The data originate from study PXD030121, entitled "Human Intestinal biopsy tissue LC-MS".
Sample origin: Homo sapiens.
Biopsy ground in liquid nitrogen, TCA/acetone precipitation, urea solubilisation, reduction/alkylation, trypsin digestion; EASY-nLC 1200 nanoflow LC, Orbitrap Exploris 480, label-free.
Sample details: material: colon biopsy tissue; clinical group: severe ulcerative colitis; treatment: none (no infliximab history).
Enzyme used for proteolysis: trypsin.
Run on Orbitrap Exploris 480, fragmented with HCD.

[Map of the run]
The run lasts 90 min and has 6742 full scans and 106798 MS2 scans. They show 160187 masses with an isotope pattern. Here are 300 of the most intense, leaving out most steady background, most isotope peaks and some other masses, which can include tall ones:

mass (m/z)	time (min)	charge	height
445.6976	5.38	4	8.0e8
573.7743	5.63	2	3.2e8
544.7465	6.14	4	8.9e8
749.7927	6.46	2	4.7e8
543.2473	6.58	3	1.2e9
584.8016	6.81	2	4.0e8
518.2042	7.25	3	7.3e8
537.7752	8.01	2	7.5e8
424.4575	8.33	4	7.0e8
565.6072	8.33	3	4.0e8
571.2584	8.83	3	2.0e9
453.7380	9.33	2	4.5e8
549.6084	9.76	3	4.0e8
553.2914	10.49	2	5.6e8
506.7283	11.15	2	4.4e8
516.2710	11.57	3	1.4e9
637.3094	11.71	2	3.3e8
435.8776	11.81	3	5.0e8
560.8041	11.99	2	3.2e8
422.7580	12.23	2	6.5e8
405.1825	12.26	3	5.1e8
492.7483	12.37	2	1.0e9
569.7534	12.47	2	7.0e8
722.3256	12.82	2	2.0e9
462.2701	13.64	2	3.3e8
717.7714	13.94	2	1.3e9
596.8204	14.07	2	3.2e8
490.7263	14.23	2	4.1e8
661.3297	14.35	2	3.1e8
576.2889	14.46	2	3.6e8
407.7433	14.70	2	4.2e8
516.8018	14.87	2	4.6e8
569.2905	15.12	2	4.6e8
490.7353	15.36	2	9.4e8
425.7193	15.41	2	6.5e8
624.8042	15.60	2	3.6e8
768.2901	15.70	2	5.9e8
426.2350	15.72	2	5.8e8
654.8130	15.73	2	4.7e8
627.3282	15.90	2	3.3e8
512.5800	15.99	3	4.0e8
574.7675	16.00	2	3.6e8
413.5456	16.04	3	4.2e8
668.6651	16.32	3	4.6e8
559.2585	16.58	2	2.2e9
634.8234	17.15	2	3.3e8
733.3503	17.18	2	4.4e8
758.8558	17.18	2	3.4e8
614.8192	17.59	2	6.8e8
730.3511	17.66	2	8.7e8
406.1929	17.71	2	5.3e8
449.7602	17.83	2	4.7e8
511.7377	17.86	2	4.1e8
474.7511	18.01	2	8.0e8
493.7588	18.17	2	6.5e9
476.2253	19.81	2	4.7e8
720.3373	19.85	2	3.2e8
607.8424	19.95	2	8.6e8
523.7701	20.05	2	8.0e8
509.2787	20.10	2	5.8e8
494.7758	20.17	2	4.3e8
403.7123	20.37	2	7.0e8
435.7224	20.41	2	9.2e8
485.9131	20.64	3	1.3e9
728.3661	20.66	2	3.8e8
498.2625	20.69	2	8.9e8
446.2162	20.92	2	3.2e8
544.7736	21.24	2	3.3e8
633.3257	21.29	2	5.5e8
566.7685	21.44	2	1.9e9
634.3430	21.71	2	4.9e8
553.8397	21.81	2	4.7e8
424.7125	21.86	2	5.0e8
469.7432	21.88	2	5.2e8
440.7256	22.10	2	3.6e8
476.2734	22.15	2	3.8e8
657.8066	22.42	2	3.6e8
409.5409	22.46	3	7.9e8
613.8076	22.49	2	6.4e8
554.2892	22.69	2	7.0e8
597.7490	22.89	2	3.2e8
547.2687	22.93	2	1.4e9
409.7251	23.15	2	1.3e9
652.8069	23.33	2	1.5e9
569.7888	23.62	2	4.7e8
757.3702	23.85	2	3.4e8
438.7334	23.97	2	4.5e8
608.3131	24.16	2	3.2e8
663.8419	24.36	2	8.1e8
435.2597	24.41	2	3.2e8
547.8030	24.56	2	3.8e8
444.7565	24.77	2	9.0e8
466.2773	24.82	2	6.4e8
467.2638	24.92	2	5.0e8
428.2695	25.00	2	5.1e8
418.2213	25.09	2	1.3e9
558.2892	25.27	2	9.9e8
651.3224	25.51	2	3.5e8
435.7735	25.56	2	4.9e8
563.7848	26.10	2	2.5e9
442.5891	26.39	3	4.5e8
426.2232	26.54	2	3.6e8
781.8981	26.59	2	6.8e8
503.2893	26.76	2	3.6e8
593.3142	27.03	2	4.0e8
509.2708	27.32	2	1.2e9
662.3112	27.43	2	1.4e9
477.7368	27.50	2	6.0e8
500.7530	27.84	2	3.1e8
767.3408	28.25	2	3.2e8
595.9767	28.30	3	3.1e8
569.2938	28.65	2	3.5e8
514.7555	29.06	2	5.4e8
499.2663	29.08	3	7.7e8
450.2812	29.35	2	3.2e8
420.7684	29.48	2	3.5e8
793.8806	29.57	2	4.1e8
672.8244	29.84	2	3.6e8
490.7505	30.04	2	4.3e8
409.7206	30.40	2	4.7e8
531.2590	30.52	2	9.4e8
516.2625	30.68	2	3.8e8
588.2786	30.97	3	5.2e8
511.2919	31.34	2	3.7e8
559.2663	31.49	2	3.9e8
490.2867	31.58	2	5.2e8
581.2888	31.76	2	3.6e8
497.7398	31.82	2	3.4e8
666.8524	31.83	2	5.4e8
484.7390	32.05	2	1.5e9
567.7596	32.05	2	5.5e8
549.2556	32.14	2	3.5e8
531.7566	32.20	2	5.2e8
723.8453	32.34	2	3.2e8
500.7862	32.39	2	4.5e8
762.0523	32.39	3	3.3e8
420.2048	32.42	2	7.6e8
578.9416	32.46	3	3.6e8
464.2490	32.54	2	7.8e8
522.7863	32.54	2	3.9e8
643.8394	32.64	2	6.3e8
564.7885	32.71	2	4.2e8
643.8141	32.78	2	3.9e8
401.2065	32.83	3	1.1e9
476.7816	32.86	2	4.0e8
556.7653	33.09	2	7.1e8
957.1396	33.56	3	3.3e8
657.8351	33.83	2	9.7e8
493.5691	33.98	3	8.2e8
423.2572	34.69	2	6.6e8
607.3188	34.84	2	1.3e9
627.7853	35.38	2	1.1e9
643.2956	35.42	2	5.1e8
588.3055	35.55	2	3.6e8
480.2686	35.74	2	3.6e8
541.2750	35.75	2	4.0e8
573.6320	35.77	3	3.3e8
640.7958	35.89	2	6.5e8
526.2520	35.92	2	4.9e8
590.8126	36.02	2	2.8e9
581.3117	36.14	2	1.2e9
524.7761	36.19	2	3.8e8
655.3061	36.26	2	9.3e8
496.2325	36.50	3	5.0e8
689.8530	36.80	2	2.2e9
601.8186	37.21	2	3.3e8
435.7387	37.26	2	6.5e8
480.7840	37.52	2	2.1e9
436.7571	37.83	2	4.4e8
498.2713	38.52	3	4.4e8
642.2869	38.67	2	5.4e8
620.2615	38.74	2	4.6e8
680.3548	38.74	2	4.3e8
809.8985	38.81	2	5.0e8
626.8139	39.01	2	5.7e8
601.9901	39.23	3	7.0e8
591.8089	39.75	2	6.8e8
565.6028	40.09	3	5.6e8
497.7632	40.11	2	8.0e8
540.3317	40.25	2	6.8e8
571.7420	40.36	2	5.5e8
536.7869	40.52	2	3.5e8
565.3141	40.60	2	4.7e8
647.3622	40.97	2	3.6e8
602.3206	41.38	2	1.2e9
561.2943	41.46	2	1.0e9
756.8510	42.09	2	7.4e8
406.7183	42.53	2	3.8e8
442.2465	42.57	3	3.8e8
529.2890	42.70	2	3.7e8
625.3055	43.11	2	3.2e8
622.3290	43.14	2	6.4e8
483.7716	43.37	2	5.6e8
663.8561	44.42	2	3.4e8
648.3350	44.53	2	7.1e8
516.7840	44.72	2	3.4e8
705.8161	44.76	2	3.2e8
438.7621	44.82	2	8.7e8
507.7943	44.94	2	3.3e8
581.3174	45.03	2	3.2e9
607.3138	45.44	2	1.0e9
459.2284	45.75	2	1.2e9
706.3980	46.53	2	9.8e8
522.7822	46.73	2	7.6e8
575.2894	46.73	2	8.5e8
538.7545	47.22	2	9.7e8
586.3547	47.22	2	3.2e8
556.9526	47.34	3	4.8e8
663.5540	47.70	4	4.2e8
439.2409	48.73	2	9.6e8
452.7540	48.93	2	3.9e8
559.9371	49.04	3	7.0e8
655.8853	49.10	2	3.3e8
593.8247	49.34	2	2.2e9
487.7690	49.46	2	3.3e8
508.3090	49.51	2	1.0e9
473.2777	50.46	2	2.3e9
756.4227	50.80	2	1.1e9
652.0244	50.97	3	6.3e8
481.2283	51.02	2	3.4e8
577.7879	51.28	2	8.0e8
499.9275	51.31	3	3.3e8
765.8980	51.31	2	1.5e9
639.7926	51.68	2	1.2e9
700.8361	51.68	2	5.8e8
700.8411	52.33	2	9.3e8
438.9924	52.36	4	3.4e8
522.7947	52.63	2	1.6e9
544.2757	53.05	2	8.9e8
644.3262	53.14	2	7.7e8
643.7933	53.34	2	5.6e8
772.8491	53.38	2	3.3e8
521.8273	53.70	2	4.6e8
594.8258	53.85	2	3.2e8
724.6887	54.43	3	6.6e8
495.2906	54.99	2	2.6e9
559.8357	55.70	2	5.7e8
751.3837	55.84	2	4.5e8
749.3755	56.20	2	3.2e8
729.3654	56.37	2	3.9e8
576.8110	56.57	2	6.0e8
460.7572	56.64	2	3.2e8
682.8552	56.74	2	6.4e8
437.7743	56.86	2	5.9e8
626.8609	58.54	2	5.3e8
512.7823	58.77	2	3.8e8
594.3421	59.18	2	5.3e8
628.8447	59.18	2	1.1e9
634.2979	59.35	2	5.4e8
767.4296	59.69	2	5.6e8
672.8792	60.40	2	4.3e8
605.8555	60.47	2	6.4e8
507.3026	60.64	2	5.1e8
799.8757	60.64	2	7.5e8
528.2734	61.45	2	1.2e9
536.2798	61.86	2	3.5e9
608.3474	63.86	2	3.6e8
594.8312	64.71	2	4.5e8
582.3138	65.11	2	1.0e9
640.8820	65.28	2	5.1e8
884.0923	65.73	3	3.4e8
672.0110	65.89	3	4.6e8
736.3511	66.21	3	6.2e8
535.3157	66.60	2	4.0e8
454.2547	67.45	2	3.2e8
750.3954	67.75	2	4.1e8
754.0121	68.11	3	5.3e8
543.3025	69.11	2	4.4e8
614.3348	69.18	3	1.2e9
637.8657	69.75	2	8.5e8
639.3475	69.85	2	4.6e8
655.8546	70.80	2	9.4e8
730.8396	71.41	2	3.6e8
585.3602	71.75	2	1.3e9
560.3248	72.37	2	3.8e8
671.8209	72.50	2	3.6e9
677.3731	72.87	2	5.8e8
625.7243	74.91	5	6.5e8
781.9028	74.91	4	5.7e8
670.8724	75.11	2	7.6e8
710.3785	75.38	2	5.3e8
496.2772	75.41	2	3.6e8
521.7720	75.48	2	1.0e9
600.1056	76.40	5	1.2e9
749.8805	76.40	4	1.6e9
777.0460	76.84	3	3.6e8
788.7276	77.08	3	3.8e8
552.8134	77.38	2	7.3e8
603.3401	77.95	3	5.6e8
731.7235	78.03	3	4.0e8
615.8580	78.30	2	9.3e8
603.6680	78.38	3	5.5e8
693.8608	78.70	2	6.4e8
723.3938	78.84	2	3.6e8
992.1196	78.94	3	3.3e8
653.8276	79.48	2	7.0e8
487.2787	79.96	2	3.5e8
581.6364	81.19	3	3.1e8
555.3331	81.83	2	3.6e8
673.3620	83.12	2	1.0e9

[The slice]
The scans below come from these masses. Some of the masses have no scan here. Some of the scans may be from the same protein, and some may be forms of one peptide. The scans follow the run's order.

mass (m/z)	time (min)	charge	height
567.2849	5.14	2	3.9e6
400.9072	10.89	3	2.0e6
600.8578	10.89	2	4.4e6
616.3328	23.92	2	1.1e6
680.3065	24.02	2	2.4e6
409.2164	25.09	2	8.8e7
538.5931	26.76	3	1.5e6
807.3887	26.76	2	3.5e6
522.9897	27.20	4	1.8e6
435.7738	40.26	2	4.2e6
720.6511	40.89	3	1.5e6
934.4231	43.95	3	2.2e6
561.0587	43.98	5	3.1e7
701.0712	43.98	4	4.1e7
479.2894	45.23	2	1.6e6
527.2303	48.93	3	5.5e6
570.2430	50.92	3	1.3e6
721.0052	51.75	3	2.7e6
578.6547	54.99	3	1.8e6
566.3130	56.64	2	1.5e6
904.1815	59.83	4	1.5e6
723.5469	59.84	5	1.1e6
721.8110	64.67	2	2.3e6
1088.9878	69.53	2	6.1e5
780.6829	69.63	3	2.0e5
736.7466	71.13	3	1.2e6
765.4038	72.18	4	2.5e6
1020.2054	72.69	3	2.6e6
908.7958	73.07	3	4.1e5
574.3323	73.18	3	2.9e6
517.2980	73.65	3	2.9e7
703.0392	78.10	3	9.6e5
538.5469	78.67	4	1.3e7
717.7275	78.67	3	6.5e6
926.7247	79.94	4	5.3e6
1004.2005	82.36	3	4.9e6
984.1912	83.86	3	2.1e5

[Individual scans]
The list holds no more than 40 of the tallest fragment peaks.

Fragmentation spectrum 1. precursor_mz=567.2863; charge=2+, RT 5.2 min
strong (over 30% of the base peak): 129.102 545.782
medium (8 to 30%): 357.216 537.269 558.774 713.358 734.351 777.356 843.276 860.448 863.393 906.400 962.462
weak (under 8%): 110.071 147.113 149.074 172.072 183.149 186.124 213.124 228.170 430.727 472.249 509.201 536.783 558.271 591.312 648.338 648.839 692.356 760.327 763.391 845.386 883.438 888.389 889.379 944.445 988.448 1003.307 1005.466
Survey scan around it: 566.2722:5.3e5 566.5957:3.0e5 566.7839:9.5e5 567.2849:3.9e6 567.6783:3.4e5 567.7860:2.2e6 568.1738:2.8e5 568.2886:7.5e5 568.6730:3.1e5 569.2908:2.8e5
Rank 1: KVEPK[+43.0058]SC[+57.0215]DK [0.85]
Source protein: Immunoglobulin gamma-1 heavy chain (P0DOX5) (or a close relative)
Fragment annotation:
129.102  y1-18
147.113  y1
228.170  b2
357.216  b3
509.201  y4
558.774  prec-17(2+)
760.327  y6-17
777.356  y6
888.389  y7-18
889.379  y7-17
906.400  y7
988.448  y8-17
1005.466  y8

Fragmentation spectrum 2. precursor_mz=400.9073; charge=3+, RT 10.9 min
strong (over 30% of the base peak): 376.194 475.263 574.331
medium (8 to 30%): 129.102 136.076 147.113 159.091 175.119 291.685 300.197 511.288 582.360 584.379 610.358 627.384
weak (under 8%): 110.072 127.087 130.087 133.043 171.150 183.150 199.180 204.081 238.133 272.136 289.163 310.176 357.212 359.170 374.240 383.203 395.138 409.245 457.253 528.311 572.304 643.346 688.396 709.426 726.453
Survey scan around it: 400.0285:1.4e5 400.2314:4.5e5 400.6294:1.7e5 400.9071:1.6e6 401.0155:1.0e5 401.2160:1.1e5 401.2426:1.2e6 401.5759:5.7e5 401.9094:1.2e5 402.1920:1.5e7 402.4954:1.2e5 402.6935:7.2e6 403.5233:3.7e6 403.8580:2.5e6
Rank 1: KVEK[+43.0058]VVVSNR [0.90]
Source protein: Heat shock protein HSP 90-alpha (HSP90AA1, P07900)
Fragment annotation:
175.119  y1
238.133  y4(2+)
272.136  y2-17
289.163  y2
357.212  b3
359.170  y3-17
376.194  y3
457.253  y4-18
475.263  y4
511.288  b4-17
528.311  b4
574.331  y5
610.358  b5-17
627.384  b5
709.426  b6-17
726.453  b6

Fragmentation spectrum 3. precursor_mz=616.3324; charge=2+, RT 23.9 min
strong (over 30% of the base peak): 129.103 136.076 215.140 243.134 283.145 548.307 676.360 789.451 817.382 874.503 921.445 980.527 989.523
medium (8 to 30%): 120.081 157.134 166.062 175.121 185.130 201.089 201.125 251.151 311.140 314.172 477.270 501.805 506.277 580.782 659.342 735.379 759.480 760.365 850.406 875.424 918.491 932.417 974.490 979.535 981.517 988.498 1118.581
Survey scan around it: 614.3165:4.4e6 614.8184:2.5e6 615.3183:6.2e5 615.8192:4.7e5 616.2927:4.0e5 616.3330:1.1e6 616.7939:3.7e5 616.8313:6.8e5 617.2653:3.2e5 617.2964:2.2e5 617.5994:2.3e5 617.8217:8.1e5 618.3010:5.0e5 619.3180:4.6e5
Rank 1: LEAELQAAATSK [0.99]
Source protein: Coiled-coil domain-containing protein 88B (CCDC88B, A6NC98)
Fragment annotation:
129.103  y1-18
215.140  a2
243.134  b2
314.172  b3
477.270  y5
548.307  y6
659.342  y7-17
676.360  y7
789.451  y8
918.491  y9
989.523  y10
1118.581  y11

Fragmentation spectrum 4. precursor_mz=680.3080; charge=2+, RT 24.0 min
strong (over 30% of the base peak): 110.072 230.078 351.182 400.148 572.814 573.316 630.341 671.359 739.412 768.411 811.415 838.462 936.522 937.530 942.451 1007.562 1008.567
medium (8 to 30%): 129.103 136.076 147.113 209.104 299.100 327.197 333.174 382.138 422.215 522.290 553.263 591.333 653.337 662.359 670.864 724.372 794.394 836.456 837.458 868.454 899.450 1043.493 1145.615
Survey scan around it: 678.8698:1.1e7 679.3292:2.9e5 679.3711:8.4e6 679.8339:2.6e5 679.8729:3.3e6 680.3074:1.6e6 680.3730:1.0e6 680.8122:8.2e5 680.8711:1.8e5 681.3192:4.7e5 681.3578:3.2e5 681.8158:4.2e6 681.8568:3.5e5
Rank 1: DNSTMGYMAAK[+43.0058]K [0.85]
Source protein: Heat shock protein HSP 90-alpha (HSP90AA1, P07900)
Fragment annotation:
129.103  y1-18
136.076  imm Y
147.113  y1
230.078  b2
299.100  b3-18
400.148  b4-18
591.333  y5
794.394  y7-17
811.415  y7
942.451  y8
1043.493  y9

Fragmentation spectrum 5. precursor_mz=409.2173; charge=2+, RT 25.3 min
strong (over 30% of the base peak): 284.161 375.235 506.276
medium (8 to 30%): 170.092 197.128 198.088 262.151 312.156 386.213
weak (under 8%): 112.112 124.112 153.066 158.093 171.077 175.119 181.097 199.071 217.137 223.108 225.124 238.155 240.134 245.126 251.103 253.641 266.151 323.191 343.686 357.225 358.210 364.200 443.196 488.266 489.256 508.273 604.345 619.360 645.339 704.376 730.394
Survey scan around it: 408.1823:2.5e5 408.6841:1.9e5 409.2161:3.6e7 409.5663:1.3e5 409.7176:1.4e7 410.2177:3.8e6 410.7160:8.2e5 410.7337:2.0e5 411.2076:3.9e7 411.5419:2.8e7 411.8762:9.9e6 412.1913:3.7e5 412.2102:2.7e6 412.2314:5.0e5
Rank 1: DT[-18.0106]LMISR [0.45] or D[-18.0106]TLMISR [0.40]
The fragments leave the site open.
Source protein: Immunoglobulin gamma-1 heavy chain (P0DOX5) (or a close relative)
Fragment annotation for the first candidate:
158.093  y1-17
171.077  a2
175.119  y1
197.128  T[-18.0106]L internal
199.071  b2
245.126  y2-17
253.641  y4(2+)
262.151  y2
284.161  a3
312.156  b3
357.225  y3-18
358.210  y3-17
375.235  y3
443.196  b4
488.266  y4-18
506.276  y4
619.360  y5

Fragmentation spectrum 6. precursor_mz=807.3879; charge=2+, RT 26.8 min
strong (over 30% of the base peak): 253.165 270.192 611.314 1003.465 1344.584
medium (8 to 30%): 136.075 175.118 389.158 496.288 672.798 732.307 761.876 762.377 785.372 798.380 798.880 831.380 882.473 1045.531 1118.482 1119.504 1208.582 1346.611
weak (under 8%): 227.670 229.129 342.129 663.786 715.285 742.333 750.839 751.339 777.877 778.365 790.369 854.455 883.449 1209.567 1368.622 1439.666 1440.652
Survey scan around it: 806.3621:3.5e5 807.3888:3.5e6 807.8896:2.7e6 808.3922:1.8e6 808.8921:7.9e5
Rank 1: LRPEDTAVYYC[+57.0215]AR [0.99]
Source protein: Immunoglobulin gamma-1 heavy chain (P0DOX5)
Fragment annotation:
136.075  imm Y
175.118  y1
229.129  y2-17
253.165  b2-17
270.192  b2
342.129  PED internal
389.158  y3-17
496.288  b4
611.314  b5
663.786  y11-18(2+)
672.798  y11(2+)
715.285  y5-17
732.307  y5
742.333  y12-17(2+)
750.839  y12(2+)
751.339  y12(2+) iso1
798.380  prec-18(2+)
798.880  prec-17(2+)
831.380  y6
882.473  b8
1003.465  y8
1045.531  b9
1118.482  y9
1208.582  b10
1344.584  y11
1368.622  b11
1439.666  b12

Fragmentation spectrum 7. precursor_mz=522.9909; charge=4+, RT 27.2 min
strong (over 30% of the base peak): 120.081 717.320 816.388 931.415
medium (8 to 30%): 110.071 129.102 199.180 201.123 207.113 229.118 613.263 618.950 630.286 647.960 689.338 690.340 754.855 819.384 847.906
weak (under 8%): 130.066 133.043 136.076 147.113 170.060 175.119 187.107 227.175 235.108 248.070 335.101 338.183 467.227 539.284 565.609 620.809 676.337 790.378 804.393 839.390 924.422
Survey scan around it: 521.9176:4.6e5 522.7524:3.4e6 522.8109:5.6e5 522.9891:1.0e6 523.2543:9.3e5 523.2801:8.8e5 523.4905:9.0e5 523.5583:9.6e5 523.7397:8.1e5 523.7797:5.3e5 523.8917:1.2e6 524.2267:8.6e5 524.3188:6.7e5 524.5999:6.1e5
Rank 1: FSC[+57.0215]SVMHEALHNHYTQK [0.99]
Source protein: Immunoglobulin gamma-1 heavy chain (P0DOX5) (or a close relative)
Fragment annotation:
110.071  imm H
120.081  imm F
129.102  y1-18
133.043  imm C(cam)
136.076  imm Y
147.113  y1
187.107  SV internal
207.113  a2
235.108  b2
248.070  SC[+57.0215] internal
335.101  SC[+57.0215]S internal
539.284  y4
565.609  y14(3+)
618.950  y15(3+)
620.809  y10(2+)
647.960  y16(3+)
676.337  y5
689.338  y11(2+)
754.855  y12(2+)
790.378  y6
804.393  y13(2+)
839.390  y14-17(2+)
847.906  y14(2+)

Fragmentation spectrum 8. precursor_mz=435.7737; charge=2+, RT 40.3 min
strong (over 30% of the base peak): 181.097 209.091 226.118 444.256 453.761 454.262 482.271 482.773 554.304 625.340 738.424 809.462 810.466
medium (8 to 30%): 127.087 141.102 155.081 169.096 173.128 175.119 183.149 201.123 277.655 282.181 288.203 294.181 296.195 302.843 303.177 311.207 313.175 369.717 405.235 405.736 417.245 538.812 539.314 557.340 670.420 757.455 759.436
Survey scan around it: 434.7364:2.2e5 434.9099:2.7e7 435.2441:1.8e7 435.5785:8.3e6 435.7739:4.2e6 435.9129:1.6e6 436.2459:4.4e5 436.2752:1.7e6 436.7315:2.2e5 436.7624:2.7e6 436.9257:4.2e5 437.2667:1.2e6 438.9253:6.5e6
Rank 1: LSLITAPR [0.90]
Source protein: Mitotic interactor and substrate of PLK1 (MISP, Q8IVT2)
Fragment annotation:
173.128  a2
175.119  y1
201.123  b2
296.195  b3-18
444.256  y4
557.340  y5
670.420  y6
757.455  y7
Another precursor seems to contribute: EPLGPALAHELR (3+, m/z 434.91): y2 288.203, y3 417.245, y4 554.304, y5 625.340, y6 738.424, y7 809.462

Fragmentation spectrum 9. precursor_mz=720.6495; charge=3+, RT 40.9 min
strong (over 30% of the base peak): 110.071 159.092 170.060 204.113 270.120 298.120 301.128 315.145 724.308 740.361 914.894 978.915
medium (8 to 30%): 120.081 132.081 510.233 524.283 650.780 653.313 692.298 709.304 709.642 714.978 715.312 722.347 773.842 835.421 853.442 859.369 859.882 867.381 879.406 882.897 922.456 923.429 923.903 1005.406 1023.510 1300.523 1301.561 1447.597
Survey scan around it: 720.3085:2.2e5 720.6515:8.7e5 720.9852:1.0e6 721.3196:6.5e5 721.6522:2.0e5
Rank 1: WQQGNVFSC[+57.0215]SVM[+15.9949]HEALHN [0.85] or WQQGNVFSC[+57.0215]SVMH[+15.9949]EALHN [0.05]
The fragments leave the site open.
Source protein: Immunoglobulin gamma-1 heavy chain (P0DOX5) (or a close relative)
Fragment annotation for the first candidate:
110.071  imm H
120.081  imm F
159.092  imm W
270.120  y2
298.120  b2-17
315.145  b2
650.780  y11(2+)
714.978  prec-17(3+)
715.312  y12-18(2+)
724.308  y12(2+)
773.842  y13(2+)
859.369  y15(2+)
867.381  y7
914.894  y16-17(2+)
978.915  y17-17(2+)
1300.523  y11
1447.597  y12

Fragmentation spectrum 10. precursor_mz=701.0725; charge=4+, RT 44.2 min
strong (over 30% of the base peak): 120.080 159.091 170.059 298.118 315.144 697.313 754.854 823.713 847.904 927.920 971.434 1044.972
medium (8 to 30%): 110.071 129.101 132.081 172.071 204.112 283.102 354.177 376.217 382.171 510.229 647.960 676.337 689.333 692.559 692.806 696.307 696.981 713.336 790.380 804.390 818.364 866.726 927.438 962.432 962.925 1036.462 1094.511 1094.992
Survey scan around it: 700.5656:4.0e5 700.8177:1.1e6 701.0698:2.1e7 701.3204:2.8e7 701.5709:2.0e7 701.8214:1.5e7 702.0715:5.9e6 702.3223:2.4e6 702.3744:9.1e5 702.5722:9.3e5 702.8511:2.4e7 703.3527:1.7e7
Compared with scan 7, this peptide measures about 712.33 Da heavier. Recurring here: scan 7's y5, y6, y11(2+), y12(2+), y13(2+), y14(2+) and y16(3+).
Rank 1: WQQGNVFSC[+57.0215]SVMHEALHNHYTQK [0.99]
Source protein: Immunoglobulin gamma-1 heavy chain (P0DOX5) (or a close relative)
Fragment annotation:
110.071  imm H
120.080  imm F
129.101  y1-18
159.091  imm W
172.071  GN internal
298.118  b2-17
315.144  b2
376.217  y3
647.960  y16(3+)
676.337  y5
689.333  y11(2+)
696.307  b6-17
696.981  y17(3+)
697.313  y17(3+) iso1
713.336  b6
754.854  y12(2+)
790.380  y6
804.390  y13(2+)
847.904  y14(2+)
927.438  y7
927.920  y15(2+)
962.432  y16-18(2+)
962.925  y16-17(2+)
971.434  y16(2+)
1036.462  y17-17(2+)
1044.972  y17(2+)
1094.511  y18(2+)

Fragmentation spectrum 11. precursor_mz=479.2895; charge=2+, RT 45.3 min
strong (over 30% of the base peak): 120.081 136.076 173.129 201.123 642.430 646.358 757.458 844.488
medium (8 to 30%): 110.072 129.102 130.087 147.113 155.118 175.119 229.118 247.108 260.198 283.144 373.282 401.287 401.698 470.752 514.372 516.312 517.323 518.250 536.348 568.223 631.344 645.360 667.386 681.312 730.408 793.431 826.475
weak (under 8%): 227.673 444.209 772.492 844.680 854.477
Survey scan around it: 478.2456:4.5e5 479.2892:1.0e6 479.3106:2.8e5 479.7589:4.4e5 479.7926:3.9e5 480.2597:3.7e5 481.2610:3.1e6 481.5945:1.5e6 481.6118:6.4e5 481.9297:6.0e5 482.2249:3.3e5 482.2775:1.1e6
Rank 1: LSDGALLLR [0.99]
Source protein: Coiled-coil domain-containing protein 88B (CCDC88B, A6NC98)
Fragment annotation:
173.129  a2
175.119  y1
201.123  b2
401.287  y3
444.209  b5
514.372  y4
642.430  y6
757.458  y7
826.475  y8-18
844.488  y8

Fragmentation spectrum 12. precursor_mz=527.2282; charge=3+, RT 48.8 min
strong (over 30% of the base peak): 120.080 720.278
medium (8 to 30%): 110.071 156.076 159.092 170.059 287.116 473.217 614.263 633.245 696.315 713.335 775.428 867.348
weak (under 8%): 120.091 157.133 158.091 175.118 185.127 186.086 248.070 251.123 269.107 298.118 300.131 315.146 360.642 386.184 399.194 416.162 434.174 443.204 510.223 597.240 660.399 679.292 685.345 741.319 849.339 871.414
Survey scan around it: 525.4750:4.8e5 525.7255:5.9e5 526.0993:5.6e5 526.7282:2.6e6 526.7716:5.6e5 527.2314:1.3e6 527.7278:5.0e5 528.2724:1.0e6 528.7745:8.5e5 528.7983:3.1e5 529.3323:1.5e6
Compared with scan 10, the neutral mass is about 1221.60 Da lighter. Recurring here: that scan's b2 and b6. Moved by the same mass, divided by the ion's charge: scan 10's y16(2+) to 360.642 (y6(2+) here), y17(2+) to 434.174 (y7(2+) here).
Rank 1: WQQGNVFSC[+57.0215]SVMH [0.99]
Source protein: Immunoglobulin gamma-1 heavy chain (P0DOX5) (or a close relative)
Fragment annotation:
110.071  imm H
120.080  imm F
156.076  y1
158.091  QG-28 internal
159.092  imm W
186.086  QG internal
248.070  SC[+57.0215] internal
269.107  y2-18
287.116  y2
298.118  b2-17
300.131  QGN internal
315.146  b2
360.642  y6(2+)
386.184  y3
399.194  QGNV internal
434.174  y7(2+)
443.204  b3
473.217  y4
597.240  b5-17
614.263  b5
633.245  y5
713.335  b6
720.278  y6
849.339  y7-18
867.348  y7

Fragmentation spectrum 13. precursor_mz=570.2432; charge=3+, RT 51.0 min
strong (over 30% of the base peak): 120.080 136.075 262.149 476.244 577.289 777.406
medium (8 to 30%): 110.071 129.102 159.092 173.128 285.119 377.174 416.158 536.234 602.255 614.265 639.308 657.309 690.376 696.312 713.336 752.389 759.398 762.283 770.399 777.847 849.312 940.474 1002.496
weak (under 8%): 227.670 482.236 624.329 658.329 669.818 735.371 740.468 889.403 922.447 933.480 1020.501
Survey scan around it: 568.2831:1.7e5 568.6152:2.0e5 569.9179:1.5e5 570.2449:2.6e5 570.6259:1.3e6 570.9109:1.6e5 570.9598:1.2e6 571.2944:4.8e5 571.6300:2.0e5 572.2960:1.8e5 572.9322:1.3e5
Compared with scan 12, the neutral mass is about 129.05 Da heavier. Recurring here: scan 12's b5 and b6. Shifted by that mass: that scan's y1 to 285.119 (y2 here), y2 to 416.158 (y3 here), y4 to 602.255 (y5 here), y5 to 762.283 (y6 here), y6 to 849.312 (y7 here).
Rank 1: WQQGNVFSC[+57.0215]SVMHE [0.99]
Source protein: Immunoglobulin gamma-1 heavy chain (P0DOX5) (or a close relative)
Fragment annotation:
110.071  imm H
120.080  imm F
159.092  imm W
285.119  y2
416.158  y3
602.255  y5
614.265  b5
696.312  b6-17
713.336  b6
762.283  y6
849.312  y7

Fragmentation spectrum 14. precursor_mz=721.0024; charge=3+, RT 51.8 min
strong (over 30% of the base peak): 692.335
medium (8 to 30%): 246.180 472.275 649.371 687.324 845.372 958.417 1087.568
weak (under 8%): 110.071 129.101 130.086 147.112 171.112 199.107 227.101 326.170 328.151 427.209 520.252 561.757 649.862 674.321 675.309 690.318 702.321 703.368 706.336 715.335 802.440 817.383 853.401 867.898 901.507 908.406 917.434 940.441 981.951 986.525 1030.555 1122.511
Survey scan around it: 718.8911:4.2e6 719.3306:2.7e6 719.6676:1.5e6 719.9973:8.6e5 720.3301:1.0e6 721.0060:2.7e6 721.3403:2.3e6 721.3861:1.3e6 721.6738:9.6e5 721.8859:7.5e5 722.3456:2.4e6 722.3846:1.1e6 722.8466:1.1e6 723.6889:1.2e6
Rank 1: not identified

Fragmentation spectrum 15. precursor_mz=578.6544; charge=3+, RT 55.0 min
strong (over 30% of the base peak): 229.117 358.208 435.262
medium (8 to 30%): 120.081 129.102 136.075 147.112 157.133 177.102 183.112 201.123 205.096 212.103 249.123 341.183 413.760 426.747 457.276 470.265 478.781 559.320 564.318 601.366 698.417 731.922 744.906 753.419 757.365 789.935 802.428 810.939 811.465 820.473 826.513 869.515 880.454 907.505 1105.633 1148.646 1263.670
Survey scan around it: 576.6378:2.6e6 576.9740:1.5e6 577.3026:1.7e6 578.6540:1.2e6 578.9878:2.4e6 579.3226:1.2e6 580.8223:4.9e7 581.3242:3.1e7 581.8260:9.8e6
Rank 1: LDSGK[+43.0058]ELHINLIPNK [0.30]
Source protein: Heat shock protein HSP 90-alpha (HSP90AA1, P07900) (or a close relative), if the peptide is right
Fragment annotation:
129.102  y1-18
147.112  y1
201.123  a2
229.117  b2
341.183  y3-17
358.208  y3
698.417  y6
744.906  y13-17(2+)
753.419  y13(2+)
802.428  y14-17(2+)
810.939  y14(2+)
1263.670  b11

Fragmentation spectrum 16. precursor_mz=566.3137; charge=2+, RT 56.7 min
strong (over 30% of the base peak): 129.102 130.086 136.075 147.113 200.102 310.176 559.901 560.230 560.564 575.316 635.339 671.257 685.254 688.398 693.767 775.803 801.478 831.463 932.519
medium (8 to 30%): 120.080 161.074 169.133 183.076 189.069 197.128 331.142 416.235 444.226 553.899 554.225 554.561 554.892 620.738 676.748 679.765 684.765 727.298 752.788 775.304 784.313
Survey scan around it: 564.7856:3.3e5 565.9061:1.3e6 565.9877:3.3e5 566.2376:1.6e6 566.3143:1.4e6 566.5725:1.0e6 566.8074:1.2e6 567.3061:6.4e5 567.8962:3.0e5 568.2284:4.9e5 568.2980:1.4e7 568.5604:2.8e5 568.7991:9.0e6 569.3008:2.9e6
Rank 1: AQMLLAELSR [0.90]
Source protein: Coiled-coil domain-containing protein 88B (CCDC88B, A6NC98)
Fragment annotation:
183.076  b2-17
200.102  b2
331.142  b3
444.226  b4
575.316  y5
688.398  y6
801.478  y7
932.519  y8

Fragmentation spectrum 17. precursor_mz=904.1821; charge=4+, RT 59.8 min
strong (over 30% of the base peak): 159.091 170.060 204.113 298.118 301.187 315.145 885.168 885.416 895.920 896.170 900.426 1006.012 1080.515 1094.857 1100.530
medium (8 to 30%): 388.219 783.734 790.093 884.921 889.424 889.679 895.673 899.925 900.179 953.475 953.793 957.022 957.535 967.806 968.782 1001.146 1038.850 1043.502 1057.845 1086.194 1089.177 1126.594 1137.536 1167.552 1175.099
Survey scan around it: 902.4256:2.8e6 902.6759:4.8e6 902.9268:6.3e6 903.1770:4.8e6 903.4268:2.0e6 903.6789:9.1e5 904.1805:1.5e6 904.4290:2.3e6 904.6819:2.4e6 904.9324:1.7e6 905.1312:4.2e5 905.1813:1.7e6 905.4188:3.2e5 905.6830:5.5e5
Rank 1: unassigned

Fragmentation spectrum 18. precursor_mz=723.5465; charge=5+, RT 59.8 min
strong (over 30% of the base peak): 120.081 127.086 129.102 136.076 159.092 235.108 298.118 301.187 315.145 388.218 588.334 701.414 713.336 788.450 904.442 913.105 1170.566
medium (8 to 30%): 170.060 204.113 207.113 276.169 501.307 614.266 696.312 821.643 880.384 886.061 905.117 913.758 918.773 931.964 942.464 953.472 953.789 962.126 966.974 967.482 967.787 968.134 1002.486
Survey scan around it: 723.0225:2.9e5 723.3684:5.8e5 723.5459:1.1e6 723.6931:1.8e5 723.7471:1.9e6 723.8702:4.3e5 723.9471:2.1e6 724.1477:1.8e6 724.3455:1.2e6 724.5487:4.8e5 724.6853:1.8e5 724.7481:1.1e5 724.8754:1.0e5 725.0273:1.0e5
Rank 1: WQQGNVFSC[+57.0215]SVMHEALHNHYTQK[+43.0058]SLSLSPGK [0.30]
Source protein: Immunoglobulin gamma-1 heavy chain (P0DOX5), if the peptide is right
Fragment annotation:
120.081  imm F
129.102  y1-18
136.076  imm Y
159.092  imm W
207.113  FS-28 internal
235.108  FS internal
298.118  b2-17
301.187  y3
315.145  b2
388.218  y4
501.307  y5
588.334  y6
614.266  b5
696.312  b6-17
701.414  y7
713.336  b6
788.450  y8
918.773  y24(3+)
967.787  y25(3+)

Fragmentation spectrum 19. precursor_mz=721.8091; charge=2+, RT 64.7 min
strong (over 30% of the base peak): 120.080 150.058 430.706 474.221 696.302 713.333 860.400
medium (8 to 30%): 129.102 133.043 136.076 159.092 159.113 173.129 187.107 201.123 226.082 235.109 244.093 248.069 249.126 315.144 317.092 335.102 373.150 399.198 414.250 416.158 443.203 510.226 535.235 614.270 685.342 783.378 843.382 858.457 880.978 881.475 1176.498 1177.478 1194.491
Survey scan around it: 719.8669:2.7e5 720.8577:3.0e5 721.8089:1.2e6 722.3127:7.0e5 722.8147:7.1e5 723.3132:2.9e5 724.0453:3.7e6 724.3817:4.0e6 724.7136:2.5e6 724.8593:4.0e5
Relative to scan 12, the neutral mass is about 137.06 Da lighter. The peaks in common include scan 12's b2, b3, b5 and b6. Moved by the same mass: scan 12's y2 to 150.058 (y1 here), y3 to 249.126 (y2 here).
Rank 1: WQQGNVFSC[+57.0215]SVM [0.99]
Source protein: Immunoglobulin gamma-1 heavy chain (P0DOX5) (or a close relative)
Fragment annotation:
120.080  imm F
133.043  imm C(cam)
150.058  y1
159.092  imm W
159.113  SV-28 internal
187.107  SV internal
248.069  SC[+57.0215] internal
249.126  y2
315.144  b2
317.092  SC[+57.0215]S-18 internal
335.102  SC[+57.0215]S internal
399.198  QGNV internal
443.203  b3
614.270  b5
685.342  a6
696.302  b6-17
713.333  b6
843.382  b7-17
860.400  b7
1177.478  b10-17
1194.491  b10

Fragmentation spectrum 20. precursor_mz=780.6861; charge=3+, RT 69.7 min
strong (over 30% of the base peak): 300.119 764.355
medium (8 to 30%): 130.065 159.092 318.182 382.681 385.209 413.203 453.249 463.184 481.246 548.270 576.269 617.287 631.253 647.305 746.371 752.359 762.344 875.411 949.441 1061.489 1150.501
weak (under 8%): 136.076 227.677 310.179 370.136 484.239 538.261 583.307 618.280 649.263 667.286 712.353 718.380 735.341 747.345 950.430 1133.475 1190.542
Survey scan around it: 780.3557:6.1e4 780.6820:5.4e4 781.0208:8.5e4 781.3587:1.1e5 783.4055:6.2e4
Rank 1: YPSDIAVEWESNGQPENNYK [0.99]
Source protein: Immunoglobulin gamma-1 heavy chain (P0DOX5) (or a close relative)
Fragment annotation:
136.076  imm Y
159.092  imm W
300.119  PSD internal
310.179  y2
382.681  y6(2+)
413.203  PSDI internal
463.184  b4
484.239  PSDIA internal
538.261  y4
548.270  a5
576.269  b5
583.307  PSDIAV internal
647.305  b6
718.380  a7
746.371  b7
747.345  y6-17
764.355  y6
875.411  b8
949.441  y8
1061.489  b9
1133.475  y10-17
1150.501  y10
1190.542  b10

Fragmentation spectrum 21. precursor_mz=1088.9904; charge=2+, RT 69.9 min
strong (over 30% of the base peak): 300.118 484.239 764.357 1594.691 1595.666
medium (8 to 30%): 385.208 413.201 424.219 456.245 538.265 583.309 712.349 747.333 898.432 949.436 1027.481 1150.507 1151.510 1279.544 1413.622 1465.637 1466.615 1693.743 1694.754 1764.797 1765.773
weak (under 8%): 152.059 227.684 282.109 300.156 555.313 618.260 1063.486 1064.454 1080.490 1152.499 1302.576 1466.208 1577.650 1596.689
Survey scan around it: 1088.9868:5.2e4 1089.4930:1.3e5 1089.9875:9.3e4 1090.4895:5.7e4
Compared with scan 20, the neutral mass is about 163.07 Da lighter. The peaks in common include scan 20's y4, y6, y8 and y10. Shifted by that mass: that scan's b4 to 300.118 (b3 here), b5 to 413.201 (b4 here), b6 to 484.239 (b5 here), b7 to 583.309 (b6 here), b8 to 712.349 (b7 here).
Rank 1: PSDIAVEWESNGQPENNYK [0.99]
Source protein: Immunoglobulin gamma-1 heavy chain (P0DOX5) (or a close relative)
Fragment annotation:
282.109  b3-18
300.118  b3
300.156  DIA internal
385.208  a4
413.201  b4
424.219  y3
456.245  a5
484.239  b5
538.265  y4
555.313  a6
583.309  b6
712.349  b7
747.333  y6-17
764.357  y6
898.432  b8
949.436  y8
1027.481  b9
1063.486  y9
1080.490  prec-17(2+)
1150.507  y10
1151.510  y10 iso1
1279.544  y11
1413.622  b13
1465.637  y12
1577.650  y13-17
1594.691  y13
1693.743  y14
1694.754  y14 iso1
1764.797  y15

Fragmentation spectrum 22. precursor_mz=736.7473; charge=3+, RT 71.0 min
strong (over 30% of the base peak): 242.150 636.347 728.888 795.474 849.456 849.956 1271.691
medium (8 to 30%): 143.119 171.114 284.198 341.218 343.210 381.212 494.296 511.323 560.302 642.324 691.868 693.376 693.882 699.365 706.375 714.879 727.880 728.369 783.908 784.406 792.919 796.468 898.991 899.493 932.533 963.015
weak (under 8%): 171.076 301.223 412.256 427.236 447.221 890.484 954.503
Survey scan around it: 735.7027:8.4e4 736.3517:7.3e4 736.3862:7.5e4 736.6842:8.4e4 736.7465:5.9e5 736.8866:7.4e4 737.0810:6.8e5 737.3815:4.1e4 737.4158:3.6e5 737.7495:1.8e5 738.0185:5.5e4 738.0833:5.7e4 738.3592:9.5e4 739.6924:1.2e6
Rank 1: GLLQVLQGQPGGQHPLLEAPR [0.99]
Source protein: Coiled-coil domain-containing protein 88B (CCDC88B, A6NC98)
Fragment annotation:
143.119  a2
171.114  b2
242.150  LQ internal
284.198  b3
341.218  LQV internal
343.210  y3
412.256  b4
494.296  b5-17
511.323  b5
636.347  y12(2+)
691.868  y13-17(2+)
728.888  y14(2+)
783.908  y15-18(2+)
784.406  y15-17(2+)
792.919  y15(2+)
795.474  y7
849.456  y16(2+)
849.956  y16(2+) iso1
890.484  y17-17(2+)
898.991  y17(2+)
899.493  y17(2+) iso1
932.533  y8
954.503  y18-17(2+)
963.015  y18(2+)
1271.691  y12

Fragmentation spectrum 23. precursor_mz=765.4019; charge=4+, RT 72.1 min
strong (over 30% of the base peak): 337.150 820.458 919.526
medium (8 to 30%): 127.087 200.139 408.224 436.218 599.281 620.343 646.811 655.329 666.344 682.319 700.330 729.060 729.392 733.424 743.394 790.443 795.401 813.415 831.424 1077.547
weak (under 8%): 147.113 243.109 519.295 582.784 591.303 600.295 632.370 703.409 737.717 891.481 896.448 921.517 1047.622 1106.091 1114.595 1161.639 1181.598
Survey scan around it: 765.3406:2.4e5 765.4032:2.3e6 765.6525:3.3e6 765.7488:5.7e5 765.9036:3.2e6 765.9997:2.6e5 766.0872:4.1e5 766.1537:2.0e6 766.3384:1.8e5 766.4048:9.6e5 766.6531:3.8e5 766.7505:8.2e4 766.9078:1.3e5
Rank 1: not identified

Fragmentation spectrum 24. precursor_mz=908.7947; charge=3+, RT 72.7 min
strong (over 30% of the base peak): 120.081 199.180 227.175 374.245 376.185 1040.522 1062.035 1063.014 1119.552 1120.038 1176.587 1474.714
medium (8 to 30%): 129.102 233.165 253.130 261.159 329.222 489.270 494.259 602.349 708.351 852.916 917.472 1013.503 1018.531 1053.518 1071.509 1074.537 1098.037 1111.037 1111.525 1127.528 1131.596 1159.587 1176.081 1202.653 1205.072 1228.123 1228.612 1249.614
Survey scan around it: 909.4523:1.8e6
Rank 1: ILFLDPSGK[+43.0058]VHPEIINENGNPSYK [0.35]
Source protein: Thioredoxin domain-containing protein 12 (TXNDC12, O95881), if the peptide is right
Fragment annotation:
120.081  imm F
129.102  y1-18
199.180  a2
227.175  b2
233.165  LF-28 internal
261.159  LF internal
374.245  b3
376.185  FLD internal
489.270  LFLD internal
494.259  y4
602.349  b5
1013.503  y18(2+)
1053.518  y19-17(2+)
1062.035  y19(2+)
1111.037  y20-17(2+)
1119.552  y20(2+)
1176.081  y21(2+)
1176.587  y21(2+) iso1
1249.614  y22(2+)
1474.714  y13

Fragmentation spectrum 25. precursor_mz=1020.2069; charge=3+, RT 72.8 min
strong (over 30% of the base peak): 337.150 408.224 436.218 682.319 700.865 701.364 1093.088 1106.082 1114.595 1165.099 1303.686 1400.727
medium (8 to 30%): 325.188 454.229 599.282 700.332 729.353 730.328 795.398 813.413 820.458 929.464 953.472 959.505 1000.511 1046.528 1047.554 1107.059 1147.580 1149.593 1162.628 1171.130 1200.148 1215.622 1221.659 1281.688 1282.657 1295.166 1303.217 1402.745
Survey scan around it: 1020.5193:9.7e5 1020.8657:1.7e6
Rank 1: EPQVYTLPPSRDELTK[+43.0058]NQVSLTC[+57.0215]LVK [0.25]
Source protein: Immunoglobulin gamma-1 heavy chain (P0DOX5) (or a close relative), if the peptide is right
Fragment annotation:
325.188  PQV internal
337.150  b3-18
436.218  b4-18
454.229  b4
599.282  b5-18
682.319  PPSRDE internal
700.332  b6-18
813.413  b14(2+)
820.458  y7
1106.082  y19-17(2+)
1114.595  y19(2+)
1162.628  y20-17(2+)
1171.130  y20(2+)
1221.659  y21(2+)

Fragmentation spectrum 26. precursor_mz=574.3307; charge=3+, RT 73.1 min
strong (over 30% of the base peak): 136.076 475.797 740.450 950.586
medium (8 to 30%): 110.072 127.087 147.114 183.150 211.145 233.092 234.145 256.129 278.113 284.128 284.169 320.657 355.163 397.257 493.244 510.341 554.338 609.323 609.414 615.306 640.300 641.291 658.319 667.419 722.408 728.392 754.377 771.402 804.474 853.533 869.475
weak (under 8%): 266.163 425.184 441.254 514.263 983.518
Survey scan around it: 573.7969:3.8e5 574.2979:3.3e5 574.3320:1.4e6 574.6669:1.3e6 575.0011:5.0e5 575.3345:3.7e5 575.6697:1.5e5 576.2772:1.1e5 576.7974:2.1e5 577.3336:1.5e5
Rank 1: [+43.0058]-KEAAASGLPLMVIIHK [0.90]
Source protein: Thioredoxin domain-containing protein 12 (TXNDC12, O95881)
Fragment annotation:
110.072  imm H
147.114  y1
183.150  LP-28 internal
211.145  LP internal
266.163  y2-18
284.128  b2-17
284.169  y2
320.657  b7-18(2+)
355.163  b3-17
397.257  y3
441.254  PLMV internal
475.797  y8(2+)
510.341  y4
514.263  b5
554.338  PLMVI internal
609.414  y5
640.300  b7-18
641.291  b7-17
658.319  b7
667.419  PLMVII internal
740.450  y6
754.377  b8-17
771.402  b8
853.533  y7
950.586  y8

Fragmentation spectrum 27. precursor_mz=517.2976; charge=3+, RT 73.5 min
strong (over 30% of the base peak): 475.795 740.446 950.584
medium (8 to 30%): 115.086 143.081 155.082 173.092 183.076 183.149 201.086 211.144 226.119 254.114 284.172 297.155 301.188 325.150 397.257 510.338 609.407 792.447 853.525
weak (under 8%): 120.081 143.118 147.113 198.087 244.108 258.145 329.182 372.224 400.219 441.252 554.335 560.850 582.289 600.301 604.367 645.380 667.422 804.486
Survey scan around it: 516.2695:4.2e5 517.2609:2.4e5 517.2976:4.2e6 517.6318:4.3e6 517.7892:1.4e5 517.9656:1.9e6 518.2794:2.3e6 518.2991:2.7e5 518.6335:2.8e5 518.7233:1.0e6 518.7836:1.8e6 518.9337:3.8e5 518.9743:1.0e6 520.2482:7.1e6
Against scan 26, this peptide measures about 171.10 Da lighter. Recurring here: scan 26's y2, y3, y4, y5, y6, y7, y8 and y8(2+). Moved by the same mass: scan 26's b8 to 600.301 (b7 here).
Rank 1: EAAASGLPLMVIIHK [0.99]
Source protein: Thioredoxin domain-containing protein 12 (TXNDC12, O95881)
Fragment annotation:
115.086  AA-28 internal
143.081  AA internal
147.113  y1
173.092  a2
183.076  b2-18
183.149  LP-28 internal
201.086  b2
211.144  LP internal
254.114  b3-18
258.145  SGL internal
284.172  y2
325.150  b4-18
329.182  ASGL internal
397.257  y3
441.252  PLMV internal
475.795  y8(2+)
510.338  y4
554.335  PLMVI internal
560.850  y10(2+)
582.289  b7-18
600.301  b7
604.367  y11(2+)
609.407  y5
667.422  PLMVII internal
740.446  y6
853.525  y7
950.584  y8

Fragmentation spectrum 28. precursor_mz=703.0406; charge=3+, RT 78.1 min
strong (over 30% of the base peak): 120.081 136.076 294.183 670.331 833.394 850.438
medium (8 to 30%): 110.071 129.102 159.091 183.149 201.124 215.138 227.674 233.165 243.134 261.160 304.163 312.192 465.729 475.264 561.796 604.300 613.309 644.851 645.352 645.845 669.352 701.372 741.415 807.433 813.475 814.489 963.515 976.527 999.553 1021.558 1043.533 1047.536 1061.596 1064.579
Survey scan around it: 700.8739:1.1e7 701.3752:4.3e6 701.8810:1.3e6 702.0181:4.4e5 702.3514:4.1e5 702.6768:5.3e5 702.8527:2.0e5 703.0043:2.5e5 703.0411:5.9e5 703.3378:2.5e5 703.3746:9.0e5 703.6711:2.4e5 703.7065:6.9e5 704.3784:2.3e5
Rank 1: HSQFIGYPITLFVEK[+43.0058]ER [0.90]
Source protein: Heat shock protein HSP 90-alpha (HSP90AA1, P07900)
Fragment annotation:
110.071  imm H
120.081  imm F
136.076  imm Y
215.138  IT internal
233.165  FI-28 internal
261.160  FI internal
294.183  PIT-18 internal
304.163  y2
312.192  PIT internal
465.729  b8(2+)
475.264  y3
604.300  y4
613.309  b5
670.331  b6
833.394  b7
850.438  y6
963.515  y7
976.527  y16-18(2+)
1043.533  b9
1047.536  y8-17
1064.579  y8

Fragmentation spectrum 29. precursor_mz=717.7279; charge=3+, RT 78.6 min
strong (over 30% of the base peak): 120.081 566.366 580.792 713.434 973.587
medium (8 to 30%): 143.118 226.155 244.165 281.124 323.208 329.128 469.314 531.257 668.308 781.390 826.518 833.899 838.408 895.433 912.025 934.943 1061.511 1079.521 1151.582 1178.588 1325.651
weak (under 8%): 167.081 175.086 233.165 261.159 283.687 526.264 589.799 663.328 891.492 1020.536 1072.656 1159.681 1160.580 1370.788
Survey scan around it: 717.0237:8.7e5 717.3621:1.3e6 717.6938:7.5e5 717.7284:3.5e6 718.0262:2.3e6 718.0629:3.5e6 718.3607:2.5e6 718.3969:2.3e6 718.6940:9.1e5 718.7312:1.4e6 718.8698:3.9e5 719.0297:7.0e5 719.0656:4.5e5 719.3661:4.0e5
Rank 1: C[+57.0215]PAPELLGGPSVFLFPPKPK [0.98]
Source protein: Immunoglobulin gamma-1 heavy chain (P0DOX5) (or a close relative)
Fragment annotation:
120.081  imm F
226.155  y2-18
233.165  FL-28 internal
244.165  y2
261.159  FL internal
283.687  y5(2+)
323.208  PPK internal
329.128  b3
469.314  y4
566.366  y5
668.308  b6
713.434  y6
781.390  b7
826.518  y7
838.408  b8
895.433  b9
912.025  y17(2+)
973.587  y8
1061.511  b11-18
1072.656  y9
1079.521  b11
1159.681  y10
1160.580  b12-18
1178.588  b12
1325.651  b13
1370.788  y13

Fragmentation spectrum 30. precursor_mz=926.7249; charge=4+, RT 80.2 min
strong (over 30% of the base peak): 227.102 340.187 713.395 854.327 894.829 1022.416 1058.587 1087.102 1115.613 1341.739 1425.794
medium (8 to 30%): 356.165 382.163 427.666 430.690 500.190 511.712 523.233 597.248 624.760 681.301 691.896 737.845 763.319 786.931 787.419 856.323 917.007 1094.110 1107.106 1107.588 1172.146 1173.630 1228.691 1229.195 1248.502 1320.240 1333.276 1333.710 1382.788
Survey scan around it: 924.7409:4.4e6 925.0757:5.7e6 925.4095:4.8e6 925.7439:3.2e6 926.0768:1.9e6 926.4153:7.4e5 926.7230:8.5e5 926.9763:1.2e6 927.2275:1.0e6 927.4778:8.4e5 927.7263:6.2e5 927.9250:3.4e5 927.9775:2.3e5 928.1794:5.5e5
Rank 1: THTC[+57.0215]PPC[+57.0215]PAPELLGGPSVFLFPPK[+43.0058]PKDTLMISR [0.25] or THTC[+57.0215]PPC[+57.0215]PAPELLGGPSVFLFPPKPK[+43.0058]DTLMISR [0.10]
The fragments leave the site open.
Source protein: Immunoglobulin gamma-1 heavy chain (P0DOX5) (or a close relative), if the peptide is right
Fragment annotation for the first candidate:
227.102  PE internal
340.187  PEL internal
427.666  b7(2+)
500.190  b4
511.712  b9(2+)
523.233  PPC[+57.0215]PA internal
597.248  b5
624.760  b11(2+)
681.301  b12(2+)
713.395  y12(2+)
737.845  b13(2+)
786.931  y13(2+)
854.327  b7
894.829  y24(3+)
917.007  y15(2+)
1022.416  b9
1058.587  y18(2+)
1087.102  y19(2+)
1107.106  y20-17(2+)
1115.613  y20(2+)
1172.146  y21(2+)
1228.691  y22(2+)
1229.195  y22(2+) iso1
1248.502  b11
1341.739  y24(2+)
1425.794  y12

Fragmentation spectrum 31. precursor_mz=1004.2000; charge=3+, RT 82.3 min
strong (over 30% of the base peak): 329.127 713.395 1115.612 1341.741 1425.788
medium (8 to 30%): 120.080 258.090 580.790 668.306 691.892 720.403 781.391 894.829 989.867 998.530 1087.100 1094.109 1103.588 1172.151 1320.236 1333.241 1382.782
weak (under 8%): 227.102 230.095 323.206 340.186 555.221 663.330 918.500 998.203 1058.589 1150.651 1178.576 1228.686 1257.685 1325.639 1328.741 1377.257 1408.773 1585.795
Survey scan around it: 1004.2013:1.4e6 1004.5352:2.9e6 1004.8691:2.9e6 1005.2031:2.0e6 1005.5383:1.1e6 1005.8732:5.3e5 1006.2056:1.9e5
Relative to scan 29, this peptide measures about 859.42 Da heavier. The peaks in common include that scan's b3, b6, b7, b12 and b13. Moved by the same mass, divided by the ion's charge: that scan's y2 to 1103.588 (y9 here), y4 to 1328.741 (y11 here), y5 to 1425.788 (y12 here), y5(2+) to 713.395 (y12(2+) here), y17(2+) to 1341.741 (y24(2+) here).
Rank 1: C[+57.0215]PAPELLGGPSVFLFPPKPK[+43.0058]DTLMISR [0.80]
Source protein: Immunoglobulin gamma-1 heavy chain (P0DOX5) (or a close relative), if the peptide is right
Fragment annotation:
120.080  imm F
227.102  PE internal
230.095  a2
258.090  b2
323.206  PPK internal
329.127  b3
340.186  PEL internal
555.221  b5
668.306  b6
713.395  y12(2+)
720.403  y6
781.391  b7
894.829  y24(3+)
918.500  y25(3+)
998.203  prec-18(3+)
998.530  prec-17(3+)
1058.589  y18(2+)
1087.100  y19(2+)
1103.588  y9
1115.612  y20(2+)
1172.151  y21(2+)
1178.576  b12
1228.686  y22(2+)
1325.639  b13
1328.741  y11
1333.241  y24-17(2+)
1341.741  y24(2+)
1377.257  y25(2+)
1408.773  y12-17
1425.788  y12
1585.795  b15

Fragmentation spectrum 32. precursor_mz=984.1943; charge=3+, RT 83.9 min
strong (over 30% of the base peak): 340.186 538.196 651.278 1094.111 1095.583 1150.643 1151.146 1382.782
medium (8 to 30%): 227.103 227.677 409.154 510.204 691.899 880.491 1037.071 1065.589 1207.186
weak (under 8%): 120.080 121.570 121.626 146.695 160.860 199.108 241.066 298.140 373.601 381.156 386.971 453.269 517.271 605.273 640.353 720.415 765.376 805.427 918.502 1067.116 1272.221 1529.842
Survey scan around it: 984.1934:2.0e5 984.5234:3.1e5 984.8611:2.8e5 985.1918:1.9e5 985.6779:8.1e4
Rank 1: C[+39.9949]PAPELLGGPSVFLFPPKPKDTLMISR [0.40]
Source protein: Immunoglobulin gamma-1 heavy chain (P0DOX5) (or a close relative), if the peptide is right
Fragment annotation:
120.080  imm F
199.108  PE-28 internal
227.103  PE internal
241.066  b2
298.140  APE internal
340.186  PEL internal
381.156  a4
409.154  b4
453.269  PELL internal
510.204  a5
538.196  b5
651.278  b6
691.899  y12(2+)
720.415  y6
880.491  y24(3+)
1037.071  y18(2+)
1065.589  y19(2+)
1094.111  y20(2+)
1150.643  y21(2+)
1151.146  y21(2+) iso1
1207.186  y22(2+)
1382.782  y12
1529.842  y13

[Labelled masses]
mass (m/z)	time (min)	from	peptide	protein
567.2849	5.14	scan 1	KVEPK[+43.0058]SC[+57.0215]DK	Immunoglobulin gamma-1 heavy chain (P0DOX5) (or a close relative)
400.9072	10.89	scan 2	KVEK[+43.0058]VVVSNR	HSP90AA1
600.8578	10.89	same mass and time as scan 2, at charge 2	KVEK[+43.0058]VVVSNR	HSP90AA1
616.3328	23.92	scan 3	LEAELQAAATSK	CCDC88B
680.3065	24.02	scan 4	DNSTMGYMAAK[+43.0058]K	HSP90AA1
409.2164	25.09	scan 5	DT[-18.0106]LMISR (site uncertain)	Immunoglobulin gamma-1 heavy chain (P0DOX5) (or a close relative)
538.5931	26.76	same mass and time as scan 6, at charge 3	LRPEDTAVYYC[+57.0215]AR	Immunoglobulin gamma-1 heavy chain (P0DOX5)
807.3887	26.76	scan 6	LRPEDTAVYYC[+57.0215]AR	Immunoglobulin gamma-1 heavy chain (P0DOX5)
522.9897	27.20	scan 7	FSC[+57.0215]SVMHEALHNHYTQK	Immunoglobulin gamma-1 heavy chain (P0DOX5) (or a close relative)
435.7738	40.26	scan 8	LSLITAPR	MISP
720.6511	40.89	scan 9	WQQGNVFSC[+57.0215]SVM[+15.9949]HEALHN (site uncertain)	Immunoglobulin gamma-1 heavy chain (P0DOX5) (or a close relative)
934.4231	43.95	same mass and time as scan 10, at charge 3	WQQGNVFSC[+57.0215]SVMHEALHNHYTQK	Immunoglobulin gamma-1 heavy chain (P0DOX5) (or a close relative)
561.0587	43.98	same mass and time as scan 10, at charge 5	WQQGNVFSC[+57.0215]SVMHEALHNHYTQK	Immunoglobulin gamma-1 heavy chain (P0DOX5) (or a close relative)
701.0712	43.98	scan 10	WQQGNVFSC[+57.0215]SVMHEALHNHYTQK	Immunoglobulin gamma-1 heavy chain (P0DOX5) (or a close relative)
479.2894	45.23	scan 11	LSDGALLLR	CCDC88B
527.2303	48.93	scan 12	WQQGNVFSC[+57.0215]SVMH	Immunoglobulin gamma-1 heavy chain (P0DOX5) (or a close relative)
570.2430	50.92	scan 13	WQQGNVFSC[+57.0215]SVMHE	Immunoglobulin gamma-1 heavy chain (P0DOX5) (or a close relative)
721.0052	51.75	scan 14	unlabelled	-
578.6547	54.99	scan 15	LDSGK[+43.0058]ELHINLIPNK (only a guess)	HSP90AA1 (or a close relative), if the peptide is right
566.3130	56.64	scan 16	AQMLLAELSR	CCDC88B
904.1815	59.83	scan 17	unlabelled	-
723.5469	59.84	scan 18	WQQGNVFSC[+57.0215]SVMHEALHNHYTQK[+43.0058]SLSLSPGK (only a guess)	Immunoglobulin gamma-1 heavy chain (P0DOX5), if the peptide is right
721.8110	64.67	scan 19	WQQGNVFSC[+57.0215]SVM	Immunoglobulin gamma-1 heavy chain (P0DOX5) (or a close relative)
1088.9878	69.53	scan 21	PSDIAVEWESNGQPENNYK	Immunoglobulin gamma-1 heavy chain (P0DOX5) (or a close relative)
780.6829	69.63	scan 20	YPSDIAVEWESNGQPENNYK	Immunoglobulin gamma-1 heavy chain (P0DOX5) (or a close relative)
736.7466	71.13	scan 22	GLLQVLQGQPGGQHPLLEAPR	CCDC88B
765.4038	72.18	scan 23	unlabelled	-
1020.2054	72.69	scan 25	EPQVYTLPPSRDELTK[+43.0058]NQVSLTC[+57.0215]LVK (only a guess)	Immunoglobulin gamma-1 heavy chain (P0DOX5) (or a close relative), if the peptide is right
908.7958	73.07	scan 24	ILFLDPSGK[+43.0058]VHPEIINENGNPSYK (only a guess)	TXNDC12, if the peptide is right
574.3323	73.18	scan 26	[+43.0058]-KEAAASGLPLMVIIHK	TXNDC12
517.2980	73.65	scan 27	EAAASGLPLMVIIHK	TXNDC12
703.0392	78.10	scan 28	HSQFIGYPITLFVEK[+43.0058]ER	HSP90AA1
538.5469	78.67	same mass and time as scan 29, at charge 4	C[+57.0215]PAPELLGGPSVFLFPPKPK	Immunoglobulin gamma-1 heavy chain (P0DOX5) (or a close relative)
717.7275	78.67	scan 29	C[+57.0215]PAPELLGGPSVFLFPPKPK	Immunoglobulin gamma-1 heavy chain (P0DOX5) (or a close relative)
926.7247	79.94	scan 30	THTC[+57.0215]PPC[+57.0215]PAPELLGGPSVFLFPPK[+43.0058]PKDTLMISR (only a guess)	Immunoglobulin gamma-1 heavy chain (P0DOX5) (or a close relative), if the peptide is right
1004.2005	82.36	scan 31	C[+57.0215]PAPELLGGPSVFLFPPKPK[+43.0058]DTLMISR (uncertain)	Immunoglobulin gamma-1 heavy chain (P0DOX5) (or a close relative), if the peptide is right
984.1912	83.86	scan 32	C[+39.9949]PAPELLGGPSVFLFPPKPKDTLMISR (only a guess)	Immunoglobulin gamma-1 heavy chain (P0DOX5) (or a close relative), if the peptide is right

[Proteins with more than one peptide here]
- Scans 1, 5, 6, 7, 9, 10, 12, 13, 19, 20, 21 and 29: 12 peptides of Immunoglobulin gamma-1 heavy chain (P0DOX5). These scans cover residues 86-98, 216-224, 231-257, 375-394 and 419-441 of its 449 residues. 11 of the peptides could also come from a close relative. Scans 18, 25, 30, 31 and 32 may belong here too.
- Scans 2, 4 and 28: 3 peptides of Heat shock protein HSP 90-alpha (HSP90AA1, P07900). These scans cover residues 210-226, 582-591 and 621-632 of its 732 residues. Scan 15 may belong here too.
- Scans 3, 11, 16 and 22: 4 peptides of Coiled-coil domain-containing protein 88B (CCDC88B, A6NC98). These scans cover residues 56-64, 473-493, 923-934 and 1168-1177 of its 1476 residues.
- Scans 26 and 27: 2 peptides of Thioredoxin domain-containing protein 12 (TXNDC12, O95881). These scans cover residues 48-63 of its 172 residues. Scan 24 may belong here too.